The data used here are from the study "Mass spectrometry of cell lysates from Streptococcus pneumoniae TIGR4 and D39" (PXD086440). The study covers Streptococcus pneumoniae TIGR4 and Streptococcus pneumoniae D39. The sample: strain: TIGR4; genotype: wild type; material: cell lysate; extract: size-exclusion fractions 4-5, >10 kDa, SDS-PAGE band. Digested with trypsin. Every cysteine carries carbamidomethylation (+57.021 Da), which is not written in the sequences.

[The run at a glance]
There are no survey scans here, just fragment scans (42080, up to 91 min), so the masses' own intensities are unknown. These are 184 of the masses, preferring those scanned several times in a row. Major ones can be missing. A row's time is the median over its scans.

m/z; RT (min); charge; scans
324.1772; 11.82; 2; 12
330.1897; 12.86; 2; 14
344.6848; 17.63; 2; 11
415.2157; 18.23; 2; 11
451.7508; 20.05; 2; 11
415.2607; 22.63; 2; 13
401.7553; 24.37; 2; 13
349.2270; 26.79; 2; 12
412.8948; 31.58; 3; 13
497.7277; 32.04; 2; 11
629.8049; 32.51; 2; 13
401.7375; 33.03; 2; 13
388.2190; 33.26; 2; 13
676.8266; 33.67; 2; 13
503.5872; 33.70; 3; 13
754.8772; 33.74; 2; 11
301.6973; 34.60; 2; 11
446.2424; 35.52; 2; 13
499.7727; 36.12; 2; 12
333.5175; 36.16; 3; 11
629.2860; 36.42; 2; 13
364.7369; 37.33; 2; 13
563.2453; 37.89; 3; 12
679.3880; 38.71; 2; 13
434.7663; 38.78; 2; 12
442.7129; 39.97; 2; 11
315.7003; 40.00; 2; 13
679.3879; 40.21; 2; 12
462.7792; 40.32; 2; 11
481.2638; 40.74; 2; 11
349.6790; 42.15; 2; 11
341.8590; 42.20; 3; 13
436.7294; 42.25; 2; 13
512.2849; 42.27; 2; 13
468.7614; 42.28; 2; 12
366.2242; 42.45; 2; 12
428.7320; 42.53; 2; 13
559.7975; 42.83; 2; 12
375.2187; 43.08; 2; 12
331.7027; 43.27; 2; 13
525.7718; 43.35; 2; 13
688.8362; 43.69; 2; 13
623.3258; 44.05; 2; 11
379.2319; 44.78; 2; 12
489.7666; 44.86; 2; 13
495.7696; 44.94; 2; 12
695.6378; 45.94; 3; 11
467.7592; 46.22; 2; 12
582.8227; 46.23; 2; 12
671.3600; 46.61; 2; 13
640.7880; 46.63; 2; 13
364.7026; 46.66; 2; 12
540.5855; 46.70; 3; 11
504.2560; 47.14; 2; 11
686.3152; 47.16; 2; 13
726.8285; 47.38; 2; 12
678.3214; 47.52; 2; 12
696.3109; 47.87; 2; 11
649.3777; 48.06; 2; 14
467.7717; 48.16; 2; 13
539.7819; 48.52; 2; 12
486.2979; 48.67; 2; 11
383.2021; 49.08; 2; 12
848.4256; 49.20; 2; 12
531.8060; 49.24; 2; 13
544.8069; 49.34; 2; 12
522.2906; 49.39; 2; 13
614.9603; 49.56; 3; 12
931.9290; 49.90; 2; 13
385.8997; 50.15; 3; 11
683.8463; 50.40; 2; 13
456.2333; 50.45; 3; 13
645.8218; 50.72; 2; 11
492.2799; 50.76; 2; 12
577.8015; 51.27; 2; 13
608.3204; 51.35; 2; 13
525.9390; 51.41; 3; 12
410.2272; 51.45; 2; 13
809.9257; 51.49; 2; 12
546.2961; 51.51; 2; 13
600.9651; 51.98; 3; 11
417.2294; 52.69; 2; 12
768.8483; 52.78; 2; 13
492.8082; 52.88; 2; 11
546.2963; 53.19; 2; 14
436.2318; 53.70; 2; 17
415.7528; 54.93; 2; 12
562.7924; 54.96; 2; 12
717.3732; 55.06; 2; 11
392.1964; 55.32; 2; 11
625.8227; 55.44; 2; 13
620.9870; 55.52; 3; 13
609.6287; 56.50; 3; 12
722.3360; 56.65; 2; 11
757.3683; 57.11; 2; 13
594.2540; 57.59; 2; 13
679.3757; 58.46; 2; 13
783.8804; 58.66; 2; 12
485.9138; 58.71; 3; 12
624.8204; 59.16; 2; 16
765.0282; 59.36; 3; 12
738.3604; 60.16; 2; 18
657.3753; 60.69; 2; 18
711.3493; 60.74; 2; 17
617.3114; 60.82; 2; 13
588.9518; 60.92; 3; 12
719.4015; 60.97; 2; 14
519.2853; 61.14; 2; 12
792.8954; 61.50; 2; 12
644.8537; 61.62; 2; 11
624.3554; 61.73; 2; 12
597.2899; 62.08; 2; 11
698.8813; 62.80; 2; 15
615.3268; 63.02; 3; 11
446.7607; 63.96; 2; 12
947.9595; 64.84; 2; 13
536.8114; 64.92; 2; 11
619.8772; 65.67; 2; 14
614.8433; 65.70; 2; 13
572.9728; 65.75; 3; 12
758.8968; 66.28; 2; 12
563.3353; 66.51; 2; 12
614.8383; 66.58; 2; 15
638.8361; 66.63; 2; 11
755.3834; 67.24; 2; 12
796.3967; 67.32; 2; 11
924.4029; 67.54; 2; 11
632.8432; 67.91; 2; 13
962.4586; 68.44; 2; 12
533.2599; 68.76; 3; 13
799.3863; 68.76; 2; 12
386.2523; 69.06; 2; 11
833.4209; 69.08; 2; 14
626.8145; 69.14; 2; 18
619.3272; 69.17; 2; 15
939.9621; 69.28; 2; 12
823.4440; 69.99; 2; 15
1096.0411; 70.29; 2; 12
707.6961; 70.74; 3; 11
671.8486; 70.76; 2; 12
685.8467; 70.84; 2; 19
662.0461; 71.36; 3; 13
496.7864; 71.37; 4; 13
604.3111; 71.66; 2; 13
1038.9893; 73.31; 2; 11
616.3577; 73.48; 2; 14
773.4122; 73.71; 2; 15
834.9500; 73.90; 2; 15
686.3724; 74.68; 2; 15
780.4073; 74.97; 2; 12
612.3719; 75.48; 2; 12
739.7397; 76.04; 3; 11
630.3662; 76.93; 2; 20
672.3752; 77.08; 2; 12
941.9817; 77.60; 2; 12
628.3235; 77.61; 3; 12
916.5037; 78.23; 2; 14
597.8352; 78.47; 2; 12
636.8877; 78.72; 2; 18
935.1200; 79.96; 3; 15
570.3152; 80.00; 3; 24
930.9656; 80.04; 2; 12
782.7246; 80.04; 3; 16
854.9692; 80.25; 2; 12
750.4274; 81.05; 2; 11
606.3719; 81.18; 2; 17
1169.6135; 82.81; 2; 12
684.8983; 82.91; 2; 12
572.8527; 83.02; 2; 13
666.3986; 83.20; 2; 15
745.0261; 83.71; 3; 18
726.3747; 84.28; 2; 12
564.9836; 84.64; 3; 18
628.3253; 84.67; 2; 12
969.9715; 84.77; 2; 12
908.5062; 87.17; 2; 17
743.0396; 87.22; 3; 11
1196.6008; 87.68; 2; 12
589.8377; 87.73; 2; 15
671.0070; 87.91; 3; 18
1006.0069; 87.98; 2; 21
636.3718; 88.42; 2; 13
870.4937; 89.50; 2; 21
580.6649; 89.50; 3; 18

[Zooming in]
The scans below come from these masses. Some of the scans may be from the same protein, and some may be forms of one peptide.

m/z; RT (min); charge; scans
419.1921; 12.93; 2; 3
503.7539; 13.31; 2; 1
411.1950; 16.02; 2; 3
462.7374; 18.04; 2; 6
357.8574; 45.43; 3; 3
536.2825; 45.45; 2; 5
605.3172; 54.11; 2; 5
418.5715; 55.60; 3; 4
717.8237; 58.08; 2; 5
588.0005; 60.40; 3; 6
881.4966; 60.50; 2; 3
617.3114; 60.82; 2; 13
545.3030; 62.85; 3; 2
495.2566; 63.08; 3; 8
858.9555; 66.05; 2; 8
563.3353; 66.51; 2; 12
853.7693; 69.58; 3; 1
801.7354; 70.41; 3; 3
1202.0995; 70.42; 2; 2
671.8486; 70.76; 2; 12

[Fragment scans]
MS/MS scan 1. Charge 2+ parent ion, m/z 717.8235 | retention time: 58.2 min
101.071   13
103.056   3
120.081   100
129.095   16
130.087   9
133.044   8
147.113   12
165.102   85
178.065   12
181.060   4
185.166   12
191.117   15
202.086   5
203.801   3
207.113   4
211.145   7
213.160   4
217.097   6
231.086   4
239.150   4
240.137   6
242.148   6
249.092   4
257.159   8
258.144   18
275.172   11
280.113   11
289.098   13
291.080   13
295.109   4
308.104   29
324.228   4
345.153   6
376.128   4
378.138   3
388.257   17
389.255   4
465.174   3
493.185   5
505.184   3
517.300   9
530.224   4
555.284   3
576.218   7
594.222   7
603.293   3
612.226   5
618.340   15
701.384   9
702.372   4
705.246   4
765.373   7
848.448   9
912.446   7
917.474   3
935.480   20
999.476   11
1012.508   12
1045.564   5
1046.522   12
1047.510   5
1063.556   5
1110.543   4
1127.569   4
What each peak is: 147.113: y1, 275.172: y2, 388.257: y3, 517.300: y4, 618.340: y5, 765.373: y6, 912.446: y7, 999.476: y8, 308.104: b2, 130.087: y1-NH3, 257.159: y2-H2O, 258.144: y2-NH3, 701.384: y6-CH4SO, 848.448: y7-CH4SO, 935.480: y8-CH4SO, 505.184: b4-H2O, 280.113: a2, 376.128: internal CQS, 101.071: immonium Q, 120.081: immonium F, 133.044: immonium C(cam)
Match: FCQSFM[Oxidation]TELQK
Match confidence: 99%

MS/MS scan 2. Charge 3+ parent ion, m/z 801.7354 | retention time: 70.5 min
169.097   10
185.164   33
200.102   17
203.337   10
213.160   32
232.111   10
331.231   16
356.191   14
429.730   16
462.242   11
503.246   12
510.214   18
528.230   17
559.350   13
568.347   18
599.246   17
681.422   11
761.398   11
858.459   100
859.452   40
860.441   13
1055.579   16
What each peak is: 331.231: y3, 559.350: y5, 761.398: y7, 858.459: y8, 429.730: y8++, 503.246: y9++, 213.160: b2, 568.347: b6, 681.422: b7, 185.164: a2, 200.102: internal AQ, 356.191: internal VAQG, 528.230: internal PSDLD
Match: LVAQGVICVSEGANM[Oxidation]PSDLDAIK
Match confidence: 90%

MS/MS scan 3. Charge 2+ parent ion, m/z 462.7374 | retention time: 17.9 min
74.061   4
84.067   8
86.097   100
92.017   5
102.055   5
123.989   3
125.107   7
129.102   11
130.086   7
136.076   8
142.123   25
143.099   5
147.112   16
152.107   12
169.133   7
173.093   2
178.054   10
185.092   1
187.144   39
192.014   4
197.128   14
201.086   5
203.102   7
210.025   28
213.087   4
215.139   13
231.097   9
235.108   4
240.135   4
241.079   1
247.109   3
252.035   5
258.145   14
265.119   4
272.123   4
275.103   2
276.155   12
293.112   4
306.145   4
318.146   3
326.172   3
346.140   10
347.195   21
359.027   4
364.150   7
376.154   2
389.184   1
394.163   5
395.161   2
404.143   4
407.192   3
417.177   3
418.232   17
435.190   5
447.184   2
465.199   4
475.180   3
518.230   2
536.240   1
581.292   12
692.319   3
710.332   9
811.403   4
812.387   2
What each peak is: 147.112: y1, 276.155: y2, 347.195: y3, 418.232: y4, 581.292: y5, 710.332: y6, 215.139: b2, 129.102: y1-H2O, 130.086: y1-NH3, 258.145: y2-H2O, 692.319: y6-H2O, 197.128: b2-H2O, 326.172: b3-H2O, 187.144: a2, 173.093: internal AE-CO, 201.086: internal AE, 203.102: internal TE-CO, 213.087: internal TE-H2O, 231.097: internal TE, 235.108: internal YA, 265.119: internal EY-CO, 272.123: internal AAE, 275.103: internal EY-H2O, 293.112: internal EY, 306.145: internal YAA, 346.140: internal EYA-H2O, 364.150: internal EYA, 394.163: internal TEY, 465.199: internal TEYA, 74.061: immonium T, 86.097: immonium L/I, 102.055: immonium E, 136.076: immonium Y
Match: LTEYAAEK
Match confidence: 99%

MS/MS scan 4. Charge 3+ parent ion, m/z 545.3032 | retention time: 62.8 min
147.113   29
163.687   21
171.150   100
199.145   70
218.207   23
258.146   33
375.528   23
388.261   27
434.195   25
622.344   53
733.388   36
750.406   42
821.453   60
What each peak is: 147.113: y1, 388.261: y3, 622.344: y5, 750.406: y6, 821.453: y7, 199.145: b2, 258.146: y2-NH3, 733.388: y6-NH3, 171.150: a2
Match: VVISGSGNVAQYALQK
Match confidence: 90%

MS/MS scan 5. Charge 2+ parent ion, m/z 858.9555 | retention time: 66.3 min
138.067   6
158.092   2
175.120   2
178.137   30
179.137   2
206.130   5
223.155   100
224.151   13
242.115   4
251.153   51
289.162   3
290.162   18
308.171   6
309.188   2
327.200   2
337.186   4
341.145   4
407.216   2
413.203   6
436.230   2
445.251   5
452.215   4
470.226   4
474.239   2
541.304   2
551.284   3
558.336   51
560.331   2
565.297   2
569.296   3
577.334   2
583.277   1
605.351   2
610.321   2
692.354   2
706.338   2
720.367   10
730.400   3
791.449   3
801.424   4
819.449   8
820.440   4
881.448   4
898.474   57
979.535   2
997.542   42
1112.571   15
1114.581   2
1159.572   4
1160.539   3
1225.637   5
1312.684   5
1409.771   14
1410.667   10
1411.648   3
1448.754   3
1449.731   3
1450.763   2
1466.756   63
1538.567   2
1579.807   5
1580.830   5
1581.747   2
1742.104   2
What each peak is: 175.120: y1, 289.162: y3, 445.251: y5, 558.336: y6, 801.424: y9, 898.474: y10, 997.542: y11, 1112.571: y12, 1312.684: y14, 1466.756: y16, 251.153: b2, 308.171: b3, 720.367: b7, 1159.572: b12, 158.092: y1-NH3, 541.304: y6-NH3, 881.448: y10-NH3, 979.535: y11-H2O, 1448.754: y16-H2O, 1449.731: y16-NH3, 290.162: b3-H2O, 474.239: b5-H2O, 223.155: a2, 242.115: internal GPS, 327.200: internal IGVG, 341.145: internal PAGD, 413.203: internal PSLD
Match: HIGPSLDVPAGDIGVGGR
Match confidence: 99%

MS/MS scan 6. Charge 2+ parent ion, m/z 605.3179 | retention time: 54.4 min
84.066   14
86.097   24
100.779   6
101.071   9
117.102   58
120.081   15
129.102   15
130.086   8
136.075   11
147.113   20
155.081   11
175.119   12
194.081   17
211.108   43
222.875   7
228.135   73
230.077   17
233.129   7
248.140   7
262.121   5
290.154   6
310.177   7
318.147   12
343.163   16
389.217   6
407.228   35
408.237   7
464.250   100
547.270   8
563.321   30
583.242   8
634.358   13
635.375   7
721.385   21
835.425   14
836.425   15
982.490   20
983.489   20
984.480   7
What each peak is: 147.113: y1, 310.177: y2, 407.228: y3, 464.250: y4, 563.321: y5, 634.358: y6, 721.385: y7, 835.425: y8, 982.490: y9, 228.135: b2, 129.102: y1-H2O, 130.086: y1-NH3, 389.217: y3-H2O, 547.270: y10-NH3++, 211.108: b2-NH3, 155.081: internal GP, 318.147: internal GPY, 101.071: immonium Q, 120.081: immonium F, 136.075: immonium Y, 983.489: y9 iso1
Match: VQFNSAVGPYK
Match confidence: 99%

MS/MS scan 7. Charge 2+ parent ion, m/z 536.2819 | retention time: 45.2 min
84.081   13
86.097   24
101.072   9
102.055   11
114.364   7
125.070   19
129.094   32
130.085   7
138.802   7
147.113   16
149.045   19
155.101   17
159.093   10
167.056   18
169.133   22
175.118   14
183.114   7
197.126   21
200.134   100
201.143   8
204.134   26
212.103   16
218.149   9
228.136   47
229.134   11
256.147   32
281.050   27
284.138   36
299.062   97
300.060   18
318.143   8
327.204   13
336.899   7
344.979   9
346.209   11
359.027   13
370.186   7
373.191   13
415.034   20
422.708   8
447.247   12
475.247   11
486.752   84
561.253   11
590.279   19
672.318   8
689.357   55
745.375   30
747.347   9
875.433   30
What each peak is: 147.113: y1, 204.134: y2, 590.279: y5, 689.357: y6, 875.433: y7, 486.752: y8++, 197.126: b2, 130.085: y1-NH3, 229.134: y4-H2O++, 672.318: y6-NH3, 169.133: a2, 84.081: immonium K-NH3, 159.093: immonium W
Match: VPWVDRDGK
Match confidence: 99%

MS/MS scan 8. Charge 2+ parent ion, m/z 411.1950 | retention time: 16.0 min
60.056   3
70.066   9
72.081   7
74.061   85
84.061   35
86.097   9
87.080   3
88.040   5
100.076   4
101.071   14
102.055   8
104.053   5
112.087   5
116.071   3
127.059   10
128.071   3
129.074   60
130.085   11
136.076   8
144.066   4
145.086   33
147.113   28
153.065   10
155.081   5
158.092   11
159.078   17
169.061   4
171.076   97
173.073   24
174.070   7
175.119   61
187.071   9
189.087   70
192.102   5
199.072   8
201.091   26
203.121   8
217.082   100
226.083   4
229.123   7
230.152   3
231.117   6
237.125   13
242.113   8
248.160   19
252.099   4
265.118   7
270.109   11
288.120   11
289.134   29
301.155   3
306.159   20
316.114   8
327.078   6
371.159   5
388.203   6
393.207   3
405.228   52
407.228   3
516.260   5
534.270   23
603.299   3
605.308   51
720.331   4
What each peak is: 175.119: y1, 306.159: y2, 405.228: y3, 534.270: y4, 605.308: y5, 720.331: y6, 217.082: b2, 288.120: b3, 158.092: y1-NH3, 289.134: y2-NH3, 388.203: y3-NH3, 516.260: y4-H2O, 199.072: b2-H2O, 270.109: b3-H2O, 74.061: a1, 189.087: a2, 159.078: internal DA-CO, 187.071: internal DA, 203.121: internal VM-CO, 231.117: internal VM, 316.114: internal DAE, 72.081: immonium V, 88.040: immonium D, 102.055: immonium E, 104.053: immonium M, 112.087: immonium R-NH3
Match: TDAEVMR
Match confidence: 99%

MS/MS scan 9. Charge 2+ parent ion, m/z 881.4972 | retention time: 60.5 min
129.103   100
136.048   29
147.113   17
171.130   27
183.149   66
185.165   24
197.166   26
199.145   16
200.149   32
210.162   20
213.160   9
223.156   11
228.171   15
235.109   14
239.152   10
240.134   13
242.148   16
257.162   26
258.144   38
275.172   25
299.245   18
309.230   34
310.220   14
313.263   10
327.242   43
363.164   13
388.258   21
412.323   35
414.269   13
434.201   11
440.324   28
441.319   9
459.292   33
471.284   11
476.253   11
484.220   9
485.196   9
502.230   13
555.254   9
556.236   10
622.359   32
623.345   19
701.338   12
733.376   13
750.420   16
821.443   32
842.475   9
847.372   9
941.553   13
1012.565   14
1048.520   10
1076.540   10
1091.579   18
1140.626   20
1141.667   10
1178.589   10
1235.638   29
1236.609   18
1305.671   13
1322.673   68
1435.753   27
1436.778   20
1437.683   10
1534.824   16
Relative to scan 4, the neutral mass is about 128.09 Da heavier. The peaks in common include that scan's y1, y3, y5, y6 and y7. Shifted by that mass: that scan's b2 to 327.242 (b3 here).
What each peak is: 147.113: y1, 275.172: y2, 388.258: y3, 459.292: y4, 622.359: y5, 750.420: y6, 821.443: y7, 1091.579: y10, 1235.638: y12, 1322.673: y13, 1435.753: y14, 1534.824: y15, 228.171: b2, 327.242: b3, 440.324: b4, 842.475: b9, 941.553: b10, 1012.565: b11, 1140.626: b12, 129.103: y1-H2O, 257.162: y2-H2O, 258.144: y2-NH3, 733.376: y6-NH3, 210.162: b2-H2O, 309.230: b3-H2O, 299.245: a3, 185.165: internal VI-CO, 199.145: internal VV, 213.160: internal VI, 235.109: internal YA, 242.148: internal LQ, 363.164: internal AQY, 434.201: internal AQYA, 476.253: internal QYAL
Match: KVVISGSGNVAQYALQK
Match confidence: 99%

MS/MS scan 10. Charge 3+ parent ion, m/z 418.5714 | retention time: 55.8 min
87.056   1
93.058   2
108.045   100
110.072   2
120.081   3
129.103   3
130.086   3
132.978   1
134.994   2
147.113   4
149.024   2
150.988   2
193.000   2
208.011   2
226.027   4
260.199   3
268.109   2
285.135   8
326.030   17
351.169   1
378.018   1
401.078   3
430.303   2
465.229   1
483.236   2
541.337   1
What each peak is: 147.113: y1, 260.199: y2, 430.303: y4, 285.135: b2, 483.236: b4, 129.103: y1-H2O, 130.086: y1-NH3, 541.337: y5-NH3, 465.229: b4-H2O, 87.056: immonium N, 110.072: immonium H, 120.081: immonium F
Match: FHPTVNQGILK
Match confidence: 99%

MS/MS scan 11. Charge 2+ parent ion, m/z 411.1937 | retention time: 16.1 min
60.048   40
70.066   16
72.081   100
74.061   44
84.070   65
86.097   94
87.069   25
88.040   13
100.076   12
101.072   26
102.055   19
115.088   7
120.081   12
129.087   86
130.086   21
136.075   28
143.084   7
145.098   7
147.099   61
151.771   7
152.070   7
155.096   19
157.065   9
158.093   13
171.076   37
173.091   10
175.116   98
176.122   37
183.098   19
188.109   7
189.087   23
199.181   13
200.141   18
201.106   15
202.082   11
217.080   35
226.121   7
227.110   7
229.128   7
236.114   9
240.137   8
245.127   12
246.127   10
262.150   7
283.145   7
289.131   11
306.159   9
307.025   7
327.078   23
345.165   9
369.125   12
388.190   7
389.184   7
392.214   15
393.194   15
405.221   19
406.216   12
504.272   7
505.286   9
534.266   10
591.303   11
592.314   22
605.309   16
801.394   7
The same precursor as scan 8 and at about the same time. Recurring here: that scan's b2, y1, y2, y3, y4 and y5.
What each peak is: 175.116: y1, 306.159: y2, 405.221: y3, 534.266: y4, 605.309: y5, 217.080: b2, 158.093: y1-NH3, 289.131: y2-NH3, 74.061: a1, 189.087: a2, 72.081: immonium V, 88.040: immonium D, 102.055: immonium E
Match: TDAEVMR
Match confidence: 99%

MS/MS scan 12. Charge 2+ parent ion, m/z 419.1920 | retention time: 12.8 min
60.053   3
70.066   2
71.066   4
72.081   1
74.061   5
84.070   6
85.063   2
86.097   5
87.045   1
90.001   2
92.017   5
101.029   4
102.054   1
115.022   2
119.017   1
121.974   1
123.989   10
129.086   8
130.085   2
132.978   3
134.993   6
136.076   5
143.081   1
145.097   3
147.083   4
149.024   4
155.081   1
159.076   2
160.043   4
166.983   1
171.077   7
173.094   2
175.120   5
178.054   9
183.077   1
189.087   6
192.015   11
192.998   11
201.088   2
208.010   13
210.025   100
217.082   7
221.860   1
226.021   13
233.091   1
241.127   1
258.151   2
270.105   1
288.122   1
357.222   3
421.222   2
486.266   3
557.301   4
Against scan 8, the neutral mass is about 15.99 Da heavier. Recurring here: that scan's b2, b3 and y1. Shifted by that mass: that scan's y3 to 421.222.
What each peak is: 175.120: y1, 421.222: y3, 217.082: b2, 288.122: b3, 357.222: y3-CH4SO, 486.266: y4-CH4SO, 557.301: y5-CH4SO, 270.105: b3-H2O, 74.061: a1, 189.087: a2, 72.081: immonium V, 102.054: immonium E
Match: TDAEVM[Oxidation]R
Match confidence: 90%

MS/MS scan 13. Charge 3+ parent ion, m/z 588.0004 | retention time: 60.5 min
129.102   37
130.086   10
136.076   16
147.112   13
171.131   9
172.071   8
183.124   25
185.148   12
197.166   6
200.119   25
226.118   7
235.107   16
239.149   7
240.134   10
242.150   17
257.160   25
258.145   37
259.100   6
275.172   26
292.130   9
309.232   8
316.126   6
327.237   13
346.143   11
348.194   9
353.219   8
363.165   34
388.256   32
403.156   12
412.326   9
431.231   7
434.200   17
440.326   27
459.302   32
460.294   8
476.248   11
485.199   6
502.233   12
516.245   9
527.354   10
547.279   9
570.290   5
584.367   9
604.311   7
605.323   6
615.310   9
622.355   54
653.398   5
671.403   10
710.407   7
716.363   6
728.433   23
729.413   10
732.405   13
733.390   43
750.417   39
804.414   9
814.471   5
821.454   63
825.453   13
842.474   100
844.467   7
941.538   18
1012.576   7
Same neutral mass as scan 9, in a different charge state and at about the same time. Shared peaks include scan 9's b11, y1, y2, y3, y4, y5, y6 and y7.
What each peak is: 147.112: y1, 275.172: y2, 388.256: y3, 459.302: y4, 622.355: y5, 750.417: y6, 821.454: y7, 327.237: b3, 440.326: b4, 527.354: b5, 584.367: b6, 671.403: b7, 728.433: b8, 842.474: b9, 941.538: b10, 1012.576: b11, 129.102: y1-H2O, 130.086: y1-NH3, 257.160: y2-H2O, 258.145: y2-NH3, 605.323: y5-NH3, 733.390: y6-NH3, 804.414: y7-NH3, 309.232: b3-H2O, 653.398: b7-H2O, 710.407: b8-H2O, 825.453: b9-NH3, 412.326: a4, 172.071: internal GN, 235.107: internal YA, 242.150: internal LQ, 292.130: internal QY, 316.126: internal GSGN, 348.194: internal YAL, 363.165: internal AQY, 434.200: internal AQYA, 476.248: internal QYAL, 136.076: immonium Y
Match: KVVISGSGNVAQYALQK
Match confidence: 99%

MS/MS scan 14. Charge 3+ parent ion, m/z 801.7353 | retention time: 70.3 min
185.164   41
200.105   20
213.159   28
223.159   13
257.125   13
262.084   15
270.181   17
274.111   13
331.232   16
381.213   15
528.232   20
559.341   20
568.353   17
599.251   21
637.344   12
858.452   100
Same precursor as scan 2 and at about the same time. Recurring here: that scan's b2, y3, y5 and y8.
What each peak is: 331.232: y3, 559.341: y5, 858.452: y8, 213.159: b2, 185.164: a2, 257.125: internal AQG, 262.084: internal NM[Oxidation], 270.181: internal GVI
Match: LVAQGVICVSEGANM[Oxidation]PSDLDAIK
Match confidence: 90%

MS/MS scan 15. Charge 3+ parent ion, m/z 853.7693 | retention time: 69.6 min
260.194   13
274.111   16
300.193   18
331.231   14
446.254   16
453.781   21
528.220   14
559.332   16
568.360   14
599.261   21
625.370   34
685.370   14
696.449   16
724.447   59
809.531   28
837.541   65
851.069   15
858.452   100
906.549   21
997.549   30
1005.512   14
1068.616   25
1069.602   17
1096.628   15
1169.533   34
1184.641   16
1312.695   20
Compared with scan 2, the neutral mass is about 156.10 Da heavier. Recurring here: that scan's y3 and y8. Moved by the same mass: scan 2's b6 to 724.447 (b7 here), b7 to 837.541 (b8 here).
What each peak is: 260.194: y2, 331.231: y3, 446.254: y4, 559.332: y5, 858.452: y8, 1005.512: y9, 568.360: b5, 625.370: b6, 724.447: b7, 837.541: b8, 997.549: b9, 1096.628: b10, 1312.695: b12, 685.370: b13++, 696.449: a7, 809.531: a8, 599.261: internal PSDLDA
Match: RLVAQGVICVSEGANM[Oxidation]PSDLDAIK
Match confidence: 99%

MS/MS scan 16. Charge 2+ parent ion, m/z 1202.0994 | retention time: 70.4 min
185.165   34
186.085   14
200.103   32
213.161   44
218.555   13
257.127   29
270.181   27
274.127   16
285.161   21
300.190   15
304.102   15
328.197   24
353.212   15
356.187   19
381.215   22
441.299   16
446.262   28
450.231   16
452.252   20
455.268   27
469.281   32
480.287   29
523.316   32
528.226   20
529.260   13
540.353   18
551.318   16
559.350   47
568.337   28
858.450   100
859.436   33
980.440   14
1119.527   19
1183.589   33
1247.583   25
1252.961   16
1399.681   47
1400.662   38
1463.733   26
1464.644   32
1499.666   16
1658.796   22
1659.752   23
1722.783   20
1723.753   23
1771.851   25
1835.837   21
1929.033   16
The same neutral mass as scan 2, in a different charge state and at about the same time. Recurring here: that scan's b2, b6, y5 and y8.
What each peak is: 446.262: y4, 559.350: y5, 858.450: y8, 1119.527: y10, 1247.583: y12, 1722.783: y16, 1835.837: y17, 213.161: b2, 469.281: b5, 568.337: b6, 1183.589: y12-CH4SO, 1771.851: y17-CH4SO, 452.252: b5-NH3, 551.318: b6-NH3, 185.165: a2, 270.181: internal GVI, 528.226: internal PSDLD
Match: LVAQGVICVSEGANM[Oxidation]PSDLDAIK
Match confidence: 90%

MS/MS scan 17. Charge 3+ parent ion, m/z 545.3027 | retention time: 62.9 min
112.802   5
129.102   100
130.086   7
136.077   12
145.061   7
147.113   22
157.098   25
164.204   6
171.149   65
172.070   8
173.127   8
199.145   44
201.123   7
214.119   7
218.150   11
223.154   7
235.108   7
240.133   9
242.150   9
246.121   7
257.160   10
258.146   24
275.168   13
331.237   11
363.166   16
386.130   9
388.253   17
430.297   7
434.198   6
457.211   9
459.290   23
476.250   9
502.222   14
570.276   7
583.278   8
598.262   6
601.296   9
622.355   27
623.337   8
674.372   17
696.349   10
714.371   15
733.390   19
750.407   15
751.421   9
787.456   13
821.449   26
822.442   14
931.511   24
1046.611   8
The same precursor as scan 4 and at about the same time. Shared peaks include that scan's b2, y1, y3, y5, y6 and y7.
What each peak is: 147.113: y1, 275.168: y2, 388.253: y3, 459.290: y4, 622.355: y5, 750.407: y6, 821.449: y7, 199.145: b2, 714.371: b8, 129.102: y1-H2O, 130.086: y1-NH3, 257.160: y2-H2O, 258.146: y2-NH3, 733.390: y6-NH3, 171.149: a2, 145.061: internal SG, 172.070: internal GN, 173.127: internal IS-CO, 201.123: internal IS, 235.108: internal YA, 242.150: internal LQ, 363.166: internal AQY, 434.198: internal AQYA, 476.250: internal QYAL, 136.077: immonium Y
Match: VVISGSGNVAQYALQK
Match confidence: 99%
Likely co-fragmented peptide: GVGSIEDVIAK (2+), giving 157.098: b2, 214.119: b3, 218.150: y2, 430.297: y4, 674.372: y6, 787.456: y7

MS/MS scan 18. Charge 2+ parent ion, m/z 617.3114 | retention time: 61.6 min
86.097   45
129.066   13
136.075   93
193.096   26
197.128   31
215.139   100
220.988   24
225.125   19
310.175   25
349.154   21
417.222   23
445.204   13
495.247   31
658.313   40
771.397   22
What each peak is: 310.175: y2, 495.247: y4, 658.313: y5, 771.397: y6, 225.125: b2-H2O, 445.204: b4-H2O, 215.139: a2, 349.154: internal YGQ, 86.097: immonium L/I, 136.075: immonium Y
Match: EIGYLYGQYK
Match confidence: 90%

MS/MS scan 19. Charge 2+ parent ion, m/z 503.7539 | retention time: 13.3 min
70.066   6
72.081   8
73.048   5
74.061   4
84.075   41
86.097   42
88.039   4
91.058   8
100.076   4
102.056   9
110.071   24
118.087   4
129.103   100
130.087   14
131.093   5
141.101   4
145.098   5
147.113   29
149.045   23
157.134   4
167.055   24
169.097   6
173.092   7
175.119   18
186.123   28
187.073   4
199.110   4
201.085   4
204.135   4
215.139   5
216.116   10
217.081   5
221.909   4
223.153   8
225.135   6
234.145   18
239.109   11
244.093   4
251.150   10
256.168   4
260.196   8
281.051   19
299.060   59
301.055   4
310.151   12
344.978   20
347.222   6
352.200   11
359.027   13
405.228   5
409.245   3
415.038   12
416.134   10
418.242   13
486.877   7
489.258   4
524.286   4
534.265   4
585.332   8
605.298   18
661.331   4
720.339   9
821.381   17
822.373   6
Compared with scan 8, the neutral mass is about 185.12 Da heavier. Shared peaks include scan 8's y1, y3, y4 and y6.
What each peak is: 175.119: y1, 405.228: y3, 534.265: y4, 720.339: y6, 821.381: y7, 186.123: b2, 169.097: b2-NH3, 72.081: immonium V, 74.061: immonium T, 88.039: immonium D, 102.056: immonium E
Match: GKTDAEVMR
Match confidence: 90%

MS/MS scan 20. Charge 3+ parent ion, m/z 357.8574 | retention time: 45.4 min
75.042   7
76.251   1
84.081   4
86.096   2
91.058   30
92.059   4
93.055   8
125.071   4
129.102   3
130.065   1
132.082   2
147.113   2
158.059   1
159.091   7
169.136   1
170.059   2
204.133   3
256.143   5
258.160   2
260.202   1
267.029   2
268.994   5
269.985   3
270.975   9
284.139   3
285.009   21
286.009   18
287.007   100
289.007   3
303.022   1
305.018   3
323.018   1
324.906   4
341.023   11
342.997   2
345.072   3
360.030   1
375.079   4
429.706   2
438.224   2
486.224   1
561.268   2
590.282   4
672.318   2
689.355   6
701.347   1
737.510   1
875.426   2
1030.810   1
Same neutral mass as scan 7, at another charge and at about the same time. Recurring here: scan 7's y1, y2, y5, y6 and y7.
What each peak is: 147.113: y1, 204.133: y2, 590.282: y5, 689.355: y6, 875.426: y7, 438.224: y7++, 129.102: y1-H2O, 672.318: y6-NH3, 429.706: y7-NH3++, 169.136: a2, 84.081: immonium K-NH3, 159.091: immonium W
Match: VPWVDRDGK
Match confidence: 90%

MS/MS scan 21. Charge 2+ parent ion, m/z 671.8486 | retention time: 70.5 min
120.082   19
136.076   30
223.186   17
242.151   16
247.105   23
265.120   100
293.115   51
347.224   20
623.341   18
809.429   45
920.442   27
What each peak is: 347.224: y3, 623.341: y5, 809.429: y7, 293.115: b2, 265.120: a2, 242.151: internal IQ, 120.082: immonium F, 136.076: immonium Y
Match: EYIQSVFETVK
Match confidence: 90%

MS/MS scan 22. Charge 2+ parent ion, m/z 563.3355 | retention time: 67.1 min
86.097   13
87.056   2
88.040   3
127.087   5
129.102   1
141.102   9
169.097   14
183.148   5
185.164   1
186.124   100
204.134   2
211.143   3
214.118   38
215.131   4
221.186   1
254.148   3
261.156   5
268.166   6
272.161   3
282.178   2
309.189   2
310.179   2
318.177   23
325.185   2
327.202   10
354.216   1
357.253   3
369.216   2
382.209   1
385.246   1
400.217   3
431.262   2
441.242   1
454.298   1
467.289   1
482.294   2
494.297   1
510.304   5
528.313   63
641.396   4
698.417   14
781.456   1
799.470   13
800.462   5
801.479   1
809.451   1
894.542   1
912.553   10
What each peak is: 204.134: y2, 261.156: y3, 318.177: y4, 431.262: y5, 528.313: y6, 641.396: y7, 698.417: y8, 799.470: y9, 912.553: y10, 214.118: b2, 327.202: b3, 129.102: y1-H2O, 781.456: y9-H2O, 894.542: y10-H2O, 309.189: b3-H2O, 310.179: b3-NH3, 87.056: a1, 186.124: a2, 183.148: internal LP-CO, 211.143: internal LP, 254.148: internal LTG-H2O, 268.166: internal GLP, 272.161: internal LTG, 325.185: internal PIGG, 369.216: internal TGLP, 382.209: internal PIGGG, 385.246: internal LTGL, 86.097: immonium L/I
Match: NVLTGLPIGGGK
Match confidence: 99%

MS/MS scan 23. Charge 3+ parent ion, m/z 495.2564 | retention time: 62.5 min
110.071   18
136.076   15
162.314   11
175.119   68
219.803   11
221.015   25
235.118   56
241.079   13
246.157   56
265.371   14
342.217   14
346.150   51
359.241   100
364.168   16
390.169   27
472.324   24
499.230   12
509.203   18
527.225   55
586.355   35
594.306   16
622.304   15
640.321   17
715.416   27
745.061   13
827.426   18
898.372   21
What each peak is: 175.119: y1, 246.157: y2, 359.241: y3, 472.324: y4, 715.416: y6, 235.118: b2, 364.168: b3, 527.225: b4, 640.321: b5, 342.217: y3-NH3, 827.426: y7-NH3, 346.150: b3-H2O, 622.304: b5-H2O, 499.230: a4, 390.169: internal PEY, 110.071: immonium H, 136.076: immonium Y
Match: HPEYIEENILAR
Match confidence: 99%

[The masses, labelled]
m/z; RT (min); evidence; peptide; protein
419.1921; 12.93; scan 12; TDAEVM[Oxidation]R; gdhA
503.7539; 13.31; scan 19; GKTDAEVMR; gdhA
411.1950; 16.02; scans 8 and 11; TDAEVMR; gdhA
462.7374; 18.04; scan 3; LTEYAAEK; gdhA
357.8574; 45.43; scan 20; VPWVDRDGK; gdhA
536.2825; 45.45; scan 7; VPWVDRDGK; gdhA
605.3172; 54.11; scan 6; VQFNSAVGPYK; gdhA
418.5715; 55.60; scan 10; FHPTVNQGILK; gdhA
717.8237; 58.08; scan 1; FCQSFM[Oxidation]TELQK; gdhA
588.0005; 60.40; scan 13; KVVISGSGNVAQYALQK; gdhA
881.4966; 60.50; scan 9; KVVISGSGNVAQYALQK; gdhA
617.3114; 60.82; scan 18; EIGYLYGQYK; gdhA
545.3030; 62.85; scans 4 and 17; VVISGSGNVAQYALQK; gdhA
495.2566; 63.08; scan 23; HPEYIEENILAR; gdhA
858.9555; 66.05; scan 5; HIGPSLDVPAGDIGVGGR; gdhA
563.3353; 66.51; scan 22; NVLTGLPIGGGK; gdhA
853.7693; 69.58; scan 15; RLVAQGVICVSEGANM[Oxidation]PSDLDAIK; gdhA
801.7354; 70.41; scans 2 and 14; LVAQGVICVSEGANM[Oxidation]PSDLDAIK; gdhA
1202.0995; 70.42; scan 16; LVAQGVICVSEGANM[Oxidation]PSDLDAIK; gdhA
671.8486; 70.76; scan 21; EYIQSVFETVK; gdhA

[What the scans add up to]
- Scans 1, 2, 3, 4, 5, 6, 7, 8, 9, 10, 11, 12, 13, 14, 15, 16, 17, 18, 19, 20, 21, 22 and 23: 16 peptides of Glutamate dehydrogenase (gdhA, A0A0H2UQJ7). These scans cover residues 6-16, 43-54, 66-74, 83-93, 98-108, 118-129, 138-185, 235-251, 291-298 and 334-357 of its 448 residues.